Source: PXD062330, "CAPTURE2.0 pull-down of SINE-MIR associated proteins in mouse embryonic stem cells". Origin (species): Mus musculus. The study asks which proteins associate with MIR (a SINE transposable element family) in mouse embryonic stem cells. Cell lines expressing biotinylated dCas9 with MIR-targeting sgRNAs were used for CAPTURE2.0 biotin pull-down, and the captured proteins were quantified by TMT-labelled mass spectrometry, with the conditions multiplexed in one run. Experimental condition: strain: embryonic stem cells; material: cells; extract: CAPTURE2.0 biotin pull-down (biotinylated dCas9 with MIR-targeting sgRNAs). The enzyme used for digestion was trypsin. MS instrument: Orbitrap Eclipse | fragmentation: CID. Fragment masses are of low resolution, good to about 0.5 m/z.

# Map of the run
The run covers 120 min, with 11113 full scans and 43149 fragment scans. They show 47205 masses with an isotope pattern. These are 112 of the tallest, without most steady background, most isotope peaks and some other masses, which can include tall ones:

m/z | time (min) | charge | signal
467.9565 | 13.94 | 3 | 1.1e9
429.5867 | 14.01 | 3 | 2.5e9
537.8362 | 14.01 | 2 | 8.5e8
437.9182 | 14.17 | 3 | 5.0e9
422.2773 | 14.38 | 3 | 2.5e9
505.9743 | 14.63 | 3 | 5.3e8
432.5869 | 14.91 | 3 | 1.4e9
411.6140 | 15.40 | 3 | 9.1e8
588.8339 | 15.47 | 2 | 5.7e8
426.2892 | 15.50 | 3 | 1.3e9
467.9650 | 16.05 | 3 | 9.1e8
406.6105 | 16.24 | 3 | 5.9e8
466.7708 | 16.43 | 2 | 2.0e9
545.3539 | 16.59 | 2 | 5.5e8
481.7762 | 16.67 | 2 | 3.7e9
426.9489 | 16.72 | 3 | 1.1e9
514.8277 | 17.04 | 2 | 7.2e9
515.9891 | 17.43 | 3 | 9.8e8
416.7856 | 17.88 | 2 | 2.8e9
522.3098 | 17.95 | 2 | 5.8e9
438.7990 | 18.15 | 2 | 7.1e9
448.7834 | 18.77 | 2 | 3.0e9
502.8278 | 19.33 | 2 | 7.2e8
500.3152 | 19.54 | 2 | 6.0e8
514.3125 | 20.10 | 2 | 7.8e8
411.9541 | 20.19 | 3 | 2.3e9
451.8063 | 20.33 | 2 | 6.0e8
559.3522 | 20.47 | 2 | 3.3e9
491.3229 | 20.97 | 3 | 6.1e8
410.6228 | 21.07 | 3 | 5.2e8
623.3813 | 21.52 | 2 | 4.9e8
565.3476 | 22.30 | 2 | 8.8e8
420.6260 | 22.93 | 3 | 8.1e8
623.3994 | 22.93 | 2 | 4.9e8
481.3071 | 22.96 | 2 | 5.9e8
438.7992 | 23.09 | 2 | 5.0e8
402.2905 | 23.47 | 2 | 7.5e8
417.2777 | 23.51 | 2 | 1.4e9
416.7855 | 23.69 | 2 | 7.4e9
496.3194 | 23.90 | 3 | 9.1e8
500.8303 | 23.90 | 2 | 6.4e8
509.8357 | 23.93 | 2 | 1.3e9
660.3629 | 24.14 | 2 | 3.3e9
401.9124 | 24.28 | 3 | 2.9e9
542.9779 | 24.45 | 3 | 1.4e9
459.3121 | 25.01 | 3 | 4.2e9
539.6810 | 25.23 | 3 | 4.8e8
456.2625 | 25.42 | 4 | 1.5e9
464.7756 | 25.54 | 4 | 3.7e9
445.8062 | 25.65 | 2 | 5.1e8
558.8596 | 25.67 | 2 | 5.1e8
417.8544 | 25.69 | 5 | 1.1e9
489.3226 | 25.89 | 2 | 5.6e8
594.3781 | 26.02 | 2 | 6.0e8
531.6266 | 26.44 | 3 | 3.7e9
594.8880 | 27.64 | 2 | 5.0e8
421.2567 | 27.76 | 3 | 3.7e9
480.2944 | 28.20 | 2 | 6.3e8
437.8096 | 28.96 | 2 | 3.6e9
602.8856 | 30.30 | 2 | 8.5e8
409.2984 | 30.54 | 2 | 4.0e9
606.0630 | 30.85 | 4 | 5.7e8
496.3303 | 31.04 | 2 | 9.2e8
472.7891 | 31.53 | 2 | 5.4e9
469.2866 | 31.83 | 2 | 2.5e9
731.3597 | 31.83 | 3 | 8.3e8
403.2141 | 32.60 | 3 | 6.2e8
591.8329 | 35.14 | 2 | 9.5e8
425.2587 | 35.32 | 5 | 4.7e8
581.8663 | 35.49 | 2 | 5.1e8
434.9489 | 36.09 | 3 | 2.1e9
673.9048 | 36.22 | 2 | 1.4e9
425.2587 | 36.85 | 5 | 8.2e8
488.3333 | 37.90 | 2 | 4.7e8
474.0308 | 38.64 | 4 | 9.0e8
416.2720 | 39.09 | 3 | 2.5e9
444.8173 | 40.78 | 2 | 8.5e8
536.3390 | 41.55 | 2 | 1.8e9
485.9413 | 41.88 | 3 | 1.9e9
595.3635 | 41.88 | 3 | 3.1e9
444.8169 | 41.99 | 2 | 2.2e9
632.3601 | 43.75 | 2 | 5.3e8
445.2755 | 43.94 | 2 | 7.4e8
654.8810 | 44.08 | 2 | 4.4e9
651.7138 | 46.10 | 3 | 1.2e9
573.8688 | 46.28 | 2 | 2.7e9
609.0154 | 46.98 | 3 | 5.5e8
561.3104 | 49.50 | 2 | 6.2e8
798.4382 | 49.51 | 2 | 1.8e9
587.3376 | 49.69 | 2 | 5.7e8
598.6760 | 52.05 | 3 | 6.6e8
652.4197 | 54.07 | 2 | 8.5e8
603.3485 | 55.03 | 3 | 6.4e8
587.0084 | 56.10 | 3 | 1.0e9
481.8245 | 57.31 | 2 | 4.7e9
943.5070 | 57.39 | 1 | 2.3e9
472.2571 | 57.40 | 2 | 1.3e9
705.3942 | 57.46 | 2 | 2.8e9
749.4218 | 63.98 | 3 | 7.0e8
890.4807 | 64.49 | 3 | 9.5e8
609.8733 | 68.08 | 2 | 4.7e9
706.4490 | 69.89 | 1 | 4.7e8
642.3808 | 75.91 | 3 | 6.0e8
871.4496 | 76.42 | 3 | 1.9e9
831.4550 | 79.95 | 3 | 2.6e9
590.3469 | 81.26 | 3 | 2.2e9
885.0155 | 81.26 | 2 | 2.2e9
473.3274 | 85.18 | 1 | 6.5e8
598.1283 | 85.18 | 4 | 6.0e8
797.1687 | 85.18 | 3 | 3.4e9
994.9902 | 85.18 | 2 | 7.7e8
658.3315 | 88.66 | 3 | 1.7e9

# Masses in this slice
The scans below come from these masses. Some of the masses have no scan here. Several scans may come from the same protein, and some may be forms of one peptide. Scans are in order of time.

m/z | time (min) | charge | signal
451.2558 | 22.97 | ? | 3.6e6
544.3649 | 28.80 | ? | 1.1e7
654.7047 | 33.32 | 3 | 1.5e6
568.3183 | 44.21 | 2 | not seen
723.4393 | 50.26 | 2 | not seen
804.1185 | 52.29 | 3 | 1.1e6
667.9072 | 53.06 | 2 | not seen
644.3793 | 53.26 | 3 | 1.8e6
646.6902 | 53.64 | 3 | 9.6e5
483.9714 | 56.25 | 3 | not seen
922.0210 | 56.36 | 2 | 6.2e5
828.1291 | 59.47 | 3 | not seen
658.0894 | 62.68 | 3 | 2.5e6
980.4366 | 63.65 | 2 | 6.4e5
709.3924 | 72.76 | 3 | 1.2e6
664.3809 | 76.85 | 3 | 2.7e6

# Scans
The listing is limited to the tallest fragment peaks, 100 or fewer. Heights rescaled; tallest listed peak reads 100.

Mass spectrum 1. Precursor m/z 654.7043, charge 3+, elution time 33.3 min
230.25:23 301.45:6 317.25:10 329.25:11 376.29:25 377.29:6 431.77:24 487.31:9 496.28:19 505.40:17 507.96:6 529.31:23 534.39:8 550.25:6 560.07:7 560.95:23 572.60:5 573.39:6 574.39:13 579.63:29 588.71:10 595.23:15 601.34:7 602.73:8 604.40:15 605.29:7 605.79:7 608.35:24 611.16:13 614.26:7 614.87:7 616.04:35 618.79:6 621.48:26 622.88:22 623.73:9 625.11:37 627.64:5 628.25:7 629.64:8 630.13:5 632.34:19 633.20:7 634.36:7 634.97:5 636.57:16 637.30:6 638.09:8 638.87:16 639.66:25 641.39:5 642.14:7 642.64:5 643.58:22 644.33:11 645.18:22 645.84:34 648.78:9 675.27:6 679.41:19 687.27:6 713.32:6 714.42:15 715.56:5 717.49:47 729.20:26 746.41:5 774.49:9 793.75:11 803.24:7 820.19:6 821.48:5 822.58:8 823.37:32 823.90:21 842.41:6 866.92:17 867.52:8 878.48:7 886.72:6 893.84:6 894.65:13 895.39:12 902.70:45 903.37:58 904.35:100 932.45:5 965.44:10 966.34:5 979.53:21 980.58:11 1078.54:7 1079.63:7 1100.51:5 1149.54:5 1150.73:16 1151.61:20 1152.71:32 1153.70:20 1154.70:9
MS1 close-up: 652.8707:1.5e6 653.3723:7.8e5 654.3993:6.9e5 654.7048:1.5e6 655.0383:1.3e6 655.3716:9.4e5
Top candidate: (+229.16)-SPDLAEEEK(+229.16)EK(+229.16) - very high, 99%
Matched peaks: 317.25: b1, 376.29: y1, 377.29: y1 isotope, 431.77: y3++, 496.28: y4++, 505.40: y2, 529.31: b3, 560.95: y5++, 625.11: y6++, 648.78: prec-H2O+++, 713.32: b5, 717.49: y8++, 823.37: y10++, 842.41: b6, 1100.51: b8

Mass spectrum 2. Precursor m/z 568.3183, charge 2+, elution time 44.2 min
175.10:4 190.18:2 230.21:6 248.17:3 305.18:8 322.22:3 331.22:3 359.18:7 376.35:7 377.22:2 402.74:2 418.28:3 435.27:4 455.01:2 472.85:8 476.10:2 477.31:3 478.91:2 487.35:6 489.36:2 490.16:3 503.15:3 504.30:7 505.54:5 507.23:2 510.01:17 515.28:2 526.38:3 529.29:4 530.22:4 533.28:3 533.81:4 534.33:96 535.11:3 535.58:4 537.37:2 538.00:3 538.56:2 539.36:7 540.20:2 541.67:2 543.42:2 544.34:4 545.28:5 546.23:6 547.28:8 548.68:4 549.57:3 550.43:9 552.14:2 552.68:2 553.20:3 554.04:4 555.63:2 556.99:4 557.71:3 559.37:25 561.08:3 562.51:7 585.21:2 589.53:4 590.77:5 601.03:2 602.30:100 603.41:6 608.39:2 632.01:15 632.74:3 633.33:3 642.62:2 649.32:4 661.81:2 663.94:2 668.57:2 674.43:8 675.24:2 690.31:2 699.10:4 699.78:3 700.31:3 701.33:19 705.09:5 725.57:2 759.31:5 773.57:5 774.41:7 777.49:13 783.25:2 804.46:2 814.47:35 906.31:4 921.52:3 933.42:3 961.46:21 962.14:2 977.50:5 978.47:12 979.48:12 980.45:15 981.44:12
Top candidate: (+229.16)-EQDVLFR - very high, 99%
Matched peaks: 175.10: y1, 305.18: y2-NH3, 322.22: y2, 331.22: a1, 359.18: b1, 418.28: y3-NH3, 435.27: y3, 487.35: b2, 534.33: y4, 559.37: prec-H2O++, 602.30: b3, 603.41: b3 isotope, 649.32: y5, 701.33: b4, 777.49: y6, 814.47: b5, 961.46: b6

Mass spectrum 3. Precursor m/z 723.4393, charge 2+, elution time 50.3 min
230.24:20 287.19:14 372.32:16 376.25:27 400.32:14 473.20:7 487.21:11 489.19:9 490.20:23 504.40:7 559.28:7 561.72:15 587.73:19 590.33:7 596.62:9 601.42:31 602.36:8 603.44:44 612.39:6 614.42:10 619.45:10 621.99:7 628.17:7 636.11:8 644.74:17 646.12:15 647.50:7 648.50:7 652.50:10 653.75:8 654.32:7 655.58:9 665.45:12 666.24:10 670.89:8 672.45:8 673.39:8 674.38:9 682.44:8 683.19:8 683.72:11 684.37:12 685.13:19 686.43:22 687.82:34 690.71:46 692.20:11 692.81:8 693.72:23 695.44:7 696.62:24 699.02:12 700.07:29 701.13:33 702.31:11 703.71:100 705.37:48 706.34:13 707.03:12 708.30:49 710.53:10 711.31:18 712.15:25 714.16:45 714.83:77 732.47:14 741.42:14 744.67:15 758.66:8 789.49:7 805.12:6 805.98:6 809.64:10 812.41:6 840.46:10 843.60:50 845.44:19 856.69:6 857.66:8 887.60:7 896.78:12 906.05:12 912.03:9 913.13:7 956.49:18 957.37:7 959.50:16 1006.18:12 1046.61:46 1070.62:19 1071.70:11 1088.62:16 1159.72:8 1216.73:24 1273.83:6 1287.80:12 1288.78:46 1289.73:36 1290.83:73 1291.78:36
Top candidate: (+229.16)-GISNLELNK(+229.16) - very high, 99%
Matched peaks: 287.19: b1, 372.32: a2, 376.25: y1, 400.32: b2, 473.20: y2-NH3, 487.21: b3, 490.20: y2, 601.42: b4, 602.36: b4 isotope, 603.44: y3, 714.83: prec-H2O++, 732.47: y4, 843.60: b6, 845.44: y5, 956.49: b7, 957.37: b7 isotope, 959.50: y6, 1046.61: y7, 1070.62: b8, 1071.70: b8 isotope, 1159.72: y8

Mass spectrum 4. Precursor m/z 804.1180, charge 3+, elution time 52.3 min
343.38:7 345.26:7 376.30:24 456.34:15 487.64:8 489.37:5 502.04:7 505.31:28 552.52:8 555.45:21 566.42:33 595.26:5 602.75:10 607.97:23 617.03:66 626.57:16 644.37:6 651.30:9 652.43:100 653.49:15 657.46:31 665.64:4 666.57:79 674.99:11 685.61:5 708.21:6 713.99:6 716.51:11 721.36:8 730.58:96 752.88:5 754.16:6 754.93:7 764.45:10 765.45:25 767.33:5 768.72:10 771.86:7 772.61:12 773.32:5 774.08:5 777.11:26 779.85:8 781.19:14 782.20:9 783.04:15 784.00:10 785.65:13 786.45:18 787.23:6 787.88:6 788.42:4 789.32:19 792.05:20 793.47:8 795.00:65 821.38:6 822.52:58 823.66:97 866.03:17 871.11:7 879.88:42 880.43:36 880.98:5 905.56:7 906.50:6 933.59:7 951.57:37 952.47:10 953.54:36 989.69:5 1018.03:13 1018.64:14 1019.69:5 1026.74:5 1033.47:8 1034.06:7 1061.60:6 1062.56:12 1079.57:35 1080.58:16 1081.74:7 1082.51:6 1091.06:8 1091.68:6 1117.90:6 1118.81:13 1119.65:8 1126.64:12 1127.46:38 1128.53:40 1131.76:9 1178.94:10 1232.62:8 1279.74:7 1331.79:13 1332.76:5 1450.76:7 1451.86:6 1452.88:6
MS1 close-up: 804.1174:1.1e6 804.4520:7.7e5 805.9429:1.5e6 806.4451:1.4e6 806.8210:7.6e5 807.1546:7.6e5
Top candidate: (+229.16)-DK(+229.16)TAQETVQEGIFEK(+229.16) - very high, 99%
Matched peaks: 345.26: b1, 376.30: y1, 505.31: y2, 566.42: b6++, 607.97: b7-H2O++, 617.03: b7++, 652.43: y3, 653.49: y3 isotope, 657.46: b8-H2O++, 666.57: b8++, 730.58: b9++, 765.45: y4, 795.00: b10++, 822.52: y5, 823.66: b11++, 879.88: b12++, 933.59: y6-H2O, 951.57: y6, 952.47: y6 isotope, 953.54: b13++, 1018.03: b14++, 1061.60: y7-H2O, 1062.56: y7-NH3, 1079.57: y7, 1080.58: y7 isotope, 1131.76: b6, 1232.62: b7, 1279.74: y9, 1331.79: b8, 1332.76: b8 isotope

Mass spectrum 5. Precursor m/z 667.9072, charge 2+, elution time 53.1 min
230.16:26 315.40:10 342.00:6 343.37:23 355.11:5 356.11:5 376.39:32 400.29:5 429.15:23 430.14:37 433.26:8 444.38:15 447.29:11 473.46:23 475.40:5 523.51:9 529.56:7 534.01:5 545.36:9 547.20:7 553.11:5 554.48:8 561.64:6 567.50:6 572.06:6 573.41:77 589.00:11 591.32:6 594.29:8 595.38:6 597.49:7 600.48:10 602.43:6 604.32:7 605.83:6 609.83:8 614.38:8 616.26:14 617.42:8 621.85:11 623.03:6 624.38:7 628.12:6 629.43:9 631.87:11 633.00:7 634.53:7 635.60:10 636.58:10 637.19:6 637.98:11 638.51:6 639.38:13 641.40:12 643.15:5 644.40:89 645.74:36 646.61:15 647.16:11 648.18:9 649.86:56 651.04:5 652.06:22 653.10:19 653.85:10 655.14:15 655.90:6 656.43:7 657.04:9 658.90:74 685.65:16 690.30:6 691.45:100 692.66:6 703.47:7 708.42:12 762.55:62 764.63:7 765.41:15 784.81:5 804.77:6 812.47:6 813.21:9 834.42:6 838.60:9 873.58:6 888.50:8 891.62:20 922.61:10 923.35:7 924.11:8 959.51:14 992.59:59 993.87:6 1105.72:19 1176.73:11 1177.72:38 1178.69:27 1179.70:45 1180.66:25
Top candidate: (+229.16)-LTEAPFAK(+229.16) - very high, 99%
Matched peaks: 315.40: a1, 343.37: b1, 376.39: y1, 444.38: b2, 447.29: y2, 545.36: a3, 573.41: b3, 644.40: b4, 658.90: prec-H2O++, 691.45: y4, 762.55: y5, 873.58: y6-H2O, 888.50: b6, 891.62: y6, 959.51: b7, 992.59: y7

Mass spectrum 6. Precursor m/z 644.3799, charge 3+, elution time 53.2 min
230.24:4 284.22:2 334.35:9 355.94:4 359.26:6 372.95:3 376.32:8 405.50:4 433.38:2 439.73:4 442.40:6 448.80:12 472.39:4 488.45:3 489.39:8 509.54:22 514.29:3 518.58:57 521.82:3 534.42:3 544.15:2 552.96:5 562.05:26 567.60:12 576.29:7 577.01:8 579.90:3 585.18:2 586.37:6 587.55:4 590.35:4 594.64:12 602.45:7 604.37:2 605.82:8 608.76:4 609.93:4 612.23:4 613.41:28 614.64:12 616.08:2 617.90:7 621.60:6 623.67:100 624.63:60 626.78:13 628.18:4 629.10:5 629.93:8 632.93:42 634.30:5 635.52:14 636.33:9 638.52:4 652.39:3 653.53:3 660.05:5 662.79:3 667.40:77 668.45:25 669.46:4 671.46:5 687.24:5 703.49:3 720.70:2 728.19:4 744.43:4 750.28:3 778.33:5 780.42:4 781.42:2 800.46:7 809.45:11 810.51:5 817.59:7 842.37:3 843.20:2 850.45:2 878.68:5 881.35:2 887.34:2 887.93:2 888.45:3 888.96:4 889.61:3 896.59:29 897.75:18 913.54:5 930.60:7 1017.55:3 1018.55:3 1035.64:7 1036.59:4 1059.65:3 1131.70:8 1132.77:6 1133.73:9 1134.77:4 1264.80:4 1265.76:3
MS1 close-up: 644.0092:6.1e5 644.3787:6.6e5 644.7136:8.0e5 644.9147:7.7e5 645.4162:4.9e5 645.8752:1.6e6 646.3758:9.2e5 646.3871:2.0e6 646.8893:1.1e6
Top candidate: (+229.16)-GVQVPVSPGTIPQPVAR - very high, 99%
Matched peaks: 334.35: y6++, 442.40: y4, 448.80: b7++, 509.54: y10-H2O++, 514.29: b3, 518.58: y10++, 562.05: y11++, 567.60: b10-H2O++, 613.41: b4, 623.67: b11-H2O++, 632.93: b11++, 667.40: y6, 668.45: y6 isotope, 780.42: y7, 781.42: y7 isotope, 809.45: b6, 810.51: b6 isotope, 896.59: b7, 897.75: b7 isotope, 1035.64: y10, 1036.59: y10 isotope, 1133.73: b10-H2O, 1134.77: b10-H2O isotope, 1264.80: b11, 1265.76: b11 isotope

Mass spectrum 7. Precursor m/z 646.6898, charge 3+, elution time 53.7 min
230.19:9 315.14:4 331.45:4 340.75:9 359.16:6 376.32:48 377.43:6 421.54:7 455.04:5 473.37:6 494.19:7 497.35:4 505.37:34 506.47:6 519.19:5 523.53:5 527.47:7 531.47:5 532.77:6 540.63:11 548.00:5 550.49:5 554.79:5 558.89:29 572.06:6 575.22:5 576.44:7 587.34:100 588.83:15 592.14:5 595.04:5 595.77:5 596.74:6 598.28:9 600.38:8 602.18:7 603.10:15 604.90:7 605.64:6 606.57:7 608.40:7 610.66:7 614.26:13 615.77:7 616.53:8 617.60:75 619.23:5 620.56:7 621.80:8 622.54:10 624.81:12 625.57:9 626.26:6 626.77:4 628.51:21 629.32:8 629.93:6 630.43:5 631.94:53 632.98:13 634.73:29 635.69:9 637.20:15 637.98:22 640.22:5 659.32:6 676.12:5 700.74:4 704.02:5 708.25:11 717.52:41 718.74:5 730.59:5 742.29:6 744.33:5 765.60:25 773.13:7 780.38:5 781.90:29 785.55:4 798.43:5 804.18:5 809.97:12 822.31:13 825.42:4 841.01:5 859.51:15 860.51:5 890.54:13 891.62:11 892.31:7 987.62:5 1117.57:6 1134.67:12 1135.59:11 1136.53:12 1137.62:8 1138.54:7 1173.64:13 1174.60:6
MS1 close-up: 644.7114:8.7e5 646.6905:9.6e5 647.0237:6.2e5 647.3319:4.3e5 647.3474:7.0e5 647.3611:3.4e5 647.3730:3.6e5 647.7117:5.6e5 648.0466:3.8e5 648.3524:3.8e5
Relative to scan 4, the neutral mass is about 472.28 Da lighter. The peaks in common include that scan's y1, y2 and y4. Shifted by that mass, divided by the ion's charge: that scan's b6 to 659.32 (b4 here), b8 to 859.51 (b6 here), b10++ to 558.89 (b8++ here), b11++ to 587.34 (b9++ here), b13++ to 717.52 (b11++ here).
Top candidate: (+229.16)-TAQETVQEGIFEK(+229.16) - very high, 99%
Matched peaks: 376.32: y1, 377.43: y1 isotope, 505.37: y2, 506.47: y2 isotope, 540.63: y7++, 558.89: b8++, 587.34: b9++, 659.32: b4, 717.52: b11++, 765.60: y4, 781.90: b12++, 859.51: b6, 860.51: b6 isotope, 987.62: b7, 1173.64: b9, 1174.60: b9 isotope

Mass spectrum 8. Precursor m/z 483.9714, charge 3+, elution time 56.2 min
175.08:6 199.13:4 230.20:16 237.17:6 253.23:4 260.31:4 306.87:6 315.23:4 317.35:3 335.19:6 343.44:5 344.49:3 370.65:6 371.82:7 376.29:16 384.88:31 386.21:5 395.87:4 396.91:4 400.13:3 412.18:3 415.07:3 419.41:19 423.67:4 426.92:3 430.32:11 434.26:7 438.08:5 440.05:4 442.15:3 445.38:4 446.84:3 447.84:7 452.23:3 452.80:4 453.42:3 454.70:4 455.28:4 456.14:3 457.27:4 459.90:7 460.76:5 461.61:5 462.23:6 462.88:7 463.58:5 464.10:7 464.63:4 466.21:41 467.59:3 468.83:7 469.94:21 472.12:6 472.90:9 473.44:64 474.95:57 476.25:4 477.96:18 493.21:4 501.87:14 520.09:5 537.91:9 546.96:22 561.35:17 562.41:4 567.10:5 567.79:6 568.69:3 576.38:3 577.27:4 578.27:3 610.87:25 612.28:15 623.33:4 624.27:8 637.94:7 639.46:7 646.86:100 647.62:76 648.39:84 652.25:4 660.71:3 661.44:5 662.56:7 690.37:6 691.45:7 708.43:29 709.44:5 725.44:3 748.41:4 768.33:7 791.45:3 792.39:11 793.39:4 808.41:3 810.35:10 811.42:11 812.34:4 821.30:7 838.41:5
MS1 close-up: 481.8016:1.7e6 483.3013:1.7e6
Top candidate: (+229.16)-SLMFIRPK(+229.16) - very high, 99%
Matched peaks: 376.29: y1, 430.32: b2, 473.44: y2, 477.96: prec-H2O+++, 537.91: b7++, 561.35: b3, 562.41: b3 isotope, 708.43: b4, 709.44: b4 isotope

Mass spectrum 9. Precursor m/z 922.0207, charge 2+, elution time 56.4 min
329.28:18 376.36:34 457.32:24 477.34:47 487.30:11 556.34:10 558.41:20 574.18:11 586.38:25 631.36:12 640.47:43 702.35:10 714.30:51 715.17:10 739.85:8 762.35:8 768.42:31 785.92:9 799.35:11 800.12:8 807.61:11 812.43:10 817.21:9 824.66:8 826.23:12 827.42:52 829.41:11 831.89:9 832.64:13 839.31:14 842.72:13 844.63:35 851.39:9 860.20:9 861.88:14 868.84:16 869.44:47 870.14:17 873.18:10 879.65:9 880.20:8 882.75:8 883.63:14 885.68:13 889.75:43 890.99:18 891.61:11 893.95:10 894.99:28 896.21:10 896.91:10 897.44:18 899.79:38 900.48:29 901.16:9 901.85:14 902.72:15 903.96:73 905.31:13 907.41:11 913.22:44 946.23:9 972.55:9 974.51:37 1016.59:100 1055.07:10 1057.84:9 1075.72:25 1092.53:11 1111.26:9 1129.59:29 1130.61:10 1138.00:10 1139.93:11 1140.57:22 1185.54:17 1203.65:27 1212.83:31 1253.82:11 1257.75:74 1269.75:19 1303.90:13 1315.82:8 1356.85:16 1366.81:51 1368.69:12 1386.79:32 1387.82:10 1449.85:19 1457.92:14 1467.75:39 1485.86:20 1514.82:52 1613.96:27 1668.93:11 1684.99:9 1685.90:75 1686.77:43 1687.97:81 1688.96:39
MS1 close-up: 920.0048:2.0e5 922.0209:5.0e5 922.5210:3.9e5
Top candidate: (+229.16)-VQEQIFTQYTK(+229.16) - very high, 99%
Matched peaks: 329.28: b1, 376.36: y1, 457.32: b2, 477.34: y2, 558.41: a3, 586.38: b3, 640.47: y3, 714.30: b4, 715.17: b4 isotope, 768.42: y4, 827.42: b5, 869.44: y5, 913.22: prec-H2O++, 974.51: b6, 1016.59: y6, 1075.72: b7, 1129.59: y7, 1130.61: y7 isotope, 1203.65: b8, 1257.75: y8, 1366.81: b9, 1386.79: y9, 1387.82: y9 isotope, 1449.85: b10-H2O, 1467.75: b10, 1514.82: y10

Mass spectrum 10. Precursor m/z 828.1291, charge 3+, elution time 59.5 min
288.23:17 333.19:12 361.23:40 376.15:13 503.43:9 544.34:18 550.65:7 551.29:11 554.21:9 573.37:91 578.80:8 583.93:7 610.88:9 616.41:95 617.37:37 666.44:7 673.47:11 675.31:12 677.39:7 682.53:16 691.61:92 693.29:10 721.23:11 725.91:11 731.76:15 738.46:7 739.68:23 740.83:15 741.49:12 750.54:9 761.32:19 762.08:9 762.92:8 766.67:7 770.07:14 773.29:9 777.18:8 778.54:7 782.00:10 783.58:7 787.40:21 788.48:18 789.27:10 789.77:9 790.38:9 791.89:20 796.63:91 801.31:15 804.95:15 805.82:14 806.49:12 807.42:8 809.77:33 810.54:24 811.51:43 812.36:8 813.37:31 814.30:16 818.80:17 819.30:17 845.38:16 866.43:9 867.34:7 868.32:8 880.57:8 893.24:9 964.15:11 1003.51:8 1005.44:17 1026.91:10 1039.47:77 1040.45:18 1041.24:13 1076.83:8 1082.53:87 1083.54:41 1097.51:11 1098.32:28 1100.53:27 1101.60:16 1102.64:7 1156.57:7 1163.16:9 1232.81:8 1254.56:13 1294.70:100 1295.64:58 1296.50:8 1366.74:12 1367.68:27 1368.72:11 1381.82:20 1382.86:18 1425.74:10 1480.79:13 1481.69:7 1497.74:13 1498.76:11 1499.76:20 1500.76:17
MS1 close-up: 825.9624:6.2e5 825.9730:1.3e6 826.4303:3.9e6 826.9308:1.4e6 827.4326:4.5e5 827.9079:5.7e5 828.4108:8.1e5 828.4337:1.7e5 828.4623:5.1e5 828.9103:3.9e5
Top candidate: (+229.16)-K(+229.16)YIASSGSEPPALGYVDIR with an M+1 precursor - low, 60%
Matched peaks: 288.23: y2, 333.19: y5++, 551.29: y10++, 691.61: b9++, 750.54: b2, 809.77: y16++, 866.43: y17++, 880.57: b13++, 1003.51: y9, 1097.51: b17++, 1100.53: y10, 1101.60: y10 isotope, 1381.82: b9, 1382.86: b9 isotope

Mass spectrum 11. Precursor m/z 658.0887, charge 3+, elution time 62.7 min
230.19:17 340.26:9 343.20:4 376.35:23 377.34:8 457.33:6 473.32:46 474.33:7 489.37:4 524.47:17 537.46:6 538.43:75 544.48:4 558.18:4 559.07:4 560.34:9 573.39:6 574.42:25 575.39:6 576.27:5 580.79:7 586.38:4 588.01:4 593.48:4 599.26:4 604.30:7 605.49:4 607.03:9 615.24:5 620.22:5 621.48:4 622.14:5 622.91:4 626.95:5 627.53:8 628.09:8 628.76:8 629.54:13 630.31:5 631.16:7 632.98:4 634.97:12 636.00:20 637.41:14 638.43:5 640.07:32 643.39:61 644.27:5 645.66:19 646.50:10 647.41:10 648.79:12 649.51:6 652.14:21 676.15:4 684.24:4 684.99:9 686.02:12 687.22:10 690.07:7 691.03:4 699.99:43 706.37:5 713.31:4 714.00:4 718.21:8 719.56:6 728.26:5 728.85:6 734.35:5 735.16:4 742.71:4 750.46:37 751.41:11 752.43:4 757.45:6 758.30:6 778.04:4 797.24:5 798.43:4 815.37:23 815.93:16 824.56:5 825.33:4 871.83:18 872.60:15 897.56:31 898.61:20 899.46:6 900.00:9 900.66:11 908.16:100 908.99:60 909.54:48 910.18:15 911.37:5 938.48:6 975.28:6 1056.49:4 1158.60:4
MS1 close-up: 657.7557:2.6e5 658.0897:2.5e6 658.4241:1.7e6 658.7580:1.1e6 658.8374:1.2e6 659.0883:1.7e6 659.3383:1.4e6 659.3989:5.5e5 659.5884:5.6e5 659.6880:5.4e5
Top candidate: (+229.16)-INFNK(+229.16)PLITPK(+229.16) - very high, 99%
Matched peaks: 343.20: b1, 376.35: y1, 377.34: y1 isotope, 457.33: b2, 473.32: y2, 474.33: y2 isotope, 538.43: b5++, 574.42: y3, 575.39: y3 isotope, 586.38: b3-H2O, 604.30: b3, 628.09: y7++, 643.39: b7++, 652.14: prec-H2O+++, 684.99: y8++, 699.99: b8++, 750.46: b9++, 815.37: y10++, 897.56: y6, 898.61: y6 isotope

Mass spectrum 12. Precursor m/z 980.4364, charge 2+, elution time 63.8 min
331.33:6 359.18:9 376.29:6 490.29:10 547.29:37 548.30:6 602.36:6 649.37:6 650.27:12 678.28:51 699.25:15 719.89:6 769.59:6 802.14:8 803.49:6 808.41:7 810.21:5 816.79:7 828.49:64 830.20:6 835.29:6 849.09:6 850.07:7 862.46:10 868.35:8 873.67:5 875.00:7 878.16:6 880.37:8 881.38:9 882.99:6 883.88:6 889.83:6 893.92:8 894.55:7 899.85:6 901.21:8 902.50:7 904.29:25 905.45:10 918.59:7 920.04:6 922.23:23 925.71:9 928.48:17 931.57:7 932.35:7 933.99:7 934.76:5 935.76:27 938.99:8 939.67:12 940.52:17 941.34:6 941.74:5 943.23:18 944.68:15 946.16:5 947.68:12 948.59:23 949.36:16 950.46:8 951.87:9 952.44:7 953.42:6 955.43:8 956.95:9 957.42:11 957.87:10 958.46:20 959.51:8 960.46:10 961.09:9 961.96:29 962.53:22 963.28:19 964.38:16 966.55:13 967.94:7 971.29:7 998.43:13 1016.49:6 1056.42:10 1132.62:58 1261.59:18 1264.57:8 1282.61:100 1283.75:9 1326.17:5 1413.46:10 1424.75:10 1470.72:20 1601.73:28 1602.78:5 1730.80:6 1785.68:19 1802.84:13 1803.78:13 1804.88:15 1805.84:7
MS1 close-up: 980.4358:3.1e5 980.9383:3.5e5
Top candidate: (+229.16)-EMGMPELDEYTMER - very high, 99%
Matched peaks: 331.33: a1, 359.18: b1, 490.29: b2, 547.29: b3, 548.30: b3 isotope, 650.27: a4, 678.28: b4, 699.25: y5, 828.49: y6, 904.29: b6, 905.45: b6 isotope, 943.23: y7, 1056.42: y8, 1132.62: b8, 1261.59: b9, 1264.57: y10-H2O, 1282.61: y10, 1283.75: y10 isotope, 1413.46: y11, 1424.75: b10, 1470.72: y12, 1601.73: y13, 1602.78: y13 isotope, 1785.68: b13

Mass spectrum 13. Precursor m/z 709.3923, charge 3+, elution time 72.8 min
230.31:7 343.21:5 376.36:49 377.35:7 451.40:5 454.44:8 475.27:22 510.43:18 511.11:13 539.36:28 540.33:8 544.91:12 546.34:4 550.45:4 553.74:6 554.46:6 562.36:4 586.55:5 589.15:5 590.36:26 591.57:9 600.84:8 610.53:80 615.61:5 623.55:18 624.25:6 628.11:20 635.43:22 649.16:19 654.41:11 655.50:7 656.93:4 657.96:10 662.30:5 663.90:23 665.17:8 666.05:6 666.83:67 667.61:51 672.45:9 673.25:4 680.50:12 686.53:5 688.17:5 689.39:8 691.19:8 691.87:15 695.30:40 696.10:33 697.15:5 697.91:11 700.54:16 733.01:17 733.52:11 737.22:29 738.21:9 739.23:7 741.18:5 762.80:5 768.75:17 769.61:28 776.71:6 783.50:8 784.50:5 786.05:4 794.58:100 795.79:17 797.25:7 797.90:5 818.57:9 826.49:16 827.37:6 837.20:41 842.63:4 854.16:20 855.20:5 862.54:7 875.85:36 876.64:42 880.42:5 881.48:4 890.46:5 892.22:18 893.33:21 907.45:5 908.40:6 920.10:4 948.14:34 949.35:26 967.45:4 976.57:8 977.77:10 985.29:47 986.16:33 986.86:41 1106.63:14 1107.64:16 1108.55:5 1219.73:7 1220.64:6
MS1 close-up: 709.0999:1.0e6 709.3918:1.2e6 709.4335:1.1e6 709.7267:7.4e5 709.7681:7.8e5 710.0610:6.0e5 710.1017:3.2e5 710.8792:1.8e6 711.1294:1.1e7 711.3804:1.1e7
Top candidate: (+229.16)-TELESTSEIIGFDVK(+229.16) - very high, 99%
Matched peaks: 376.36: y1, 377.35: y1 isotope, 475.27: y2, 511.11: y7++, 544.91: b8-H2O++, 553.74: b8++, 590.36: y3, 610.53: b9++, 657.96: b10-H2O++, 666.83: b10++, 695.30: b11++, 737.22: y4, 738.21: y4 isotope, 794.58: y5, 826.49: b13++, 875.85: b14++, 890.46: b6, 907.45: y6, 1106.63: b8

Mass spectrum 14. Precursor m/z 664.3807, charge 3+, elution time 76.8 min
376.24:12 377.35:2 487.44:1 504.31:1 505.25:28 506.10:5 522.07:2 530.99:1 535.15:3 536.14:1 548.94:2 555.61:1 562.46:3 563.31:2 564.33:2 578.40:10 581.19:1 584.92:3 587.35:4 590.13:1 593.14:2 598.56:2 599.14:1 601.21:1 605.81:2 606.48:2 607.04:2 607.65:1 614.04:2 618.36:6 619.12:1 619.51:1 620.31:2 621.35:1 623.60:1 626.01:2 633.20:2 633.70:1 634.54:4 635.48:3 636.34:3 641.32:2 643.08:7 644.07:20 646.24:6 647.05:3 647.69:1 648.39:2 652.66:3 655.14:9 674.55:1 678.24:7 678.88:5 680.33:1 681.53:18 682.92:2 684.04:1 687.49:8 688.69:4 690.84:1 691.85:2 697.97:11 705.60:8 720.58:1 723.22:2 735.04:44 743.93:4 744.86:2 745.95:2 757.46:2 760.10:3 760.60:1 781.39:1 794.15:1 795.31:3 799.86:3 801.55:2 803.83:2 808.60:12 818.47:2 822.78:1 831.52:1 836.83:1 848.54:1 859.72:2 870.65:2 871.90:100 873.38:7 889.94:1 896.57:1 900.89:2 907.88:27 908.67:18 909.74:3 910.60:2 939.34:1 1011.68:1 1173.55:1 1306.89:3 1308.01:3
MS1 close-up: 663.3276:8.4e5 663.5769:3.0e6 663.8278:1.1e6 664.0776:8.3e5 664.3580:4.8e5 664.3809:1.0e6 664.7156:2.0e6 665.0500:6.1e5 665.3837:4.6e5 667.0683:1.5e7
Top candidate: (+229.16)-EGLEVSESLLSLEK(+229.16) - high, 90%
Matched peaks: 376.24: y1, 377.35: y1 isotope, 505.25: y2, 506.10: y2 isotope, 578.40: b9-H2O++, 587.35: b9++, 618.36: y3, 644.07: b10++, 705.60: y4, 735.04: b12-H2O++, 743.93: b12++, 757.46: b5, 808.60: b13++

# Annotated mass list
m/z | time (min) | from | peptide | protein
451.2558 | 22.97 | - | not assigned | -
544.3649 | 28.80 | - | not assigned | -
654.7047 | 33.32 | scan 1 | (+229.16)-SPDLAEEEK(+229.16)EK(+229.16) | Mphosph8
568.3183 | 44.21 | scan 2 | (+229.16)-EQDVLFR | Jade1
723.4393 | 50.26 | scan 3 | (+229.16)-GISNLELNK(+229.16) | Mphosph8
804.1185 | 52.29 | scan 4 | (+229.16)-DK(+229.16)TAQETVQEGIFEK(+229.16) | Mphosph8
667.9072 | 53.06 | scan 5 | (+229.16)-LTEAPFAK(+229.16) | Mphosph8
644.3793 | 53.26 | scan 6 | (+229.16)-GVQVPVSPGTIPQPVAR | Jade1
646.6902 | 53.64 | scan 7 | (+229.16)-TAQETVQEGIFEK(+229.16) | Mphosph8
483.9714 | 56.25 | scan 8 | (+229.16)-SLMFIRPK(+229.16) | Jade1
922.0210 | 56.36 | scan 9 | (+229.16)-VQEQIFTQYTK(+229.16) | Jade1
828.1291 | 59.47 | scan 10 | (+229.16)-K(+229.16)YIASSGSEPPALGYVDIR with an M+1 precursor (uncertain) | Jade1, if the peptide is right
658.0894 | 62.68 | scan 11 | (+229.16)-INFNK(+229.16)PLITPK(+229.16) | Jade1
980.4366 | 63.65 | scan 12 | (+229.16)-EMGMPELDEYTMER | Jade1
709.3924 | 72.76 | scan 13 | (+229.16)-TELESTSEIIGFDVK(+229.16) | Mphosph8
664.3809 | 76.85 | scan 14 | (+229.16)-EGLEVSESLLSLEK(+229.16) | Jade1

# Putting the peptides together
- Scans 1, 3, 4, 5, 7 and 13: 6 peptides of M-phase phosphoprotein 8 (Mphosph8, Q3TYA6). These scans cover residues 184-198, 297-311, 368-376, 400-410 and 838-845 of its 858 residues.
- Scans 2, 6, 8, 9, 11, 12 and 14: 7 peptides of Protein Jade-1 (Jade1, Q6ZPI0). These scans cover residues 84-100, 107-114, 161-174, 461-471, 482-488, 523-533 and 622-635 of its 834 residues. Scan 10 may belong here too.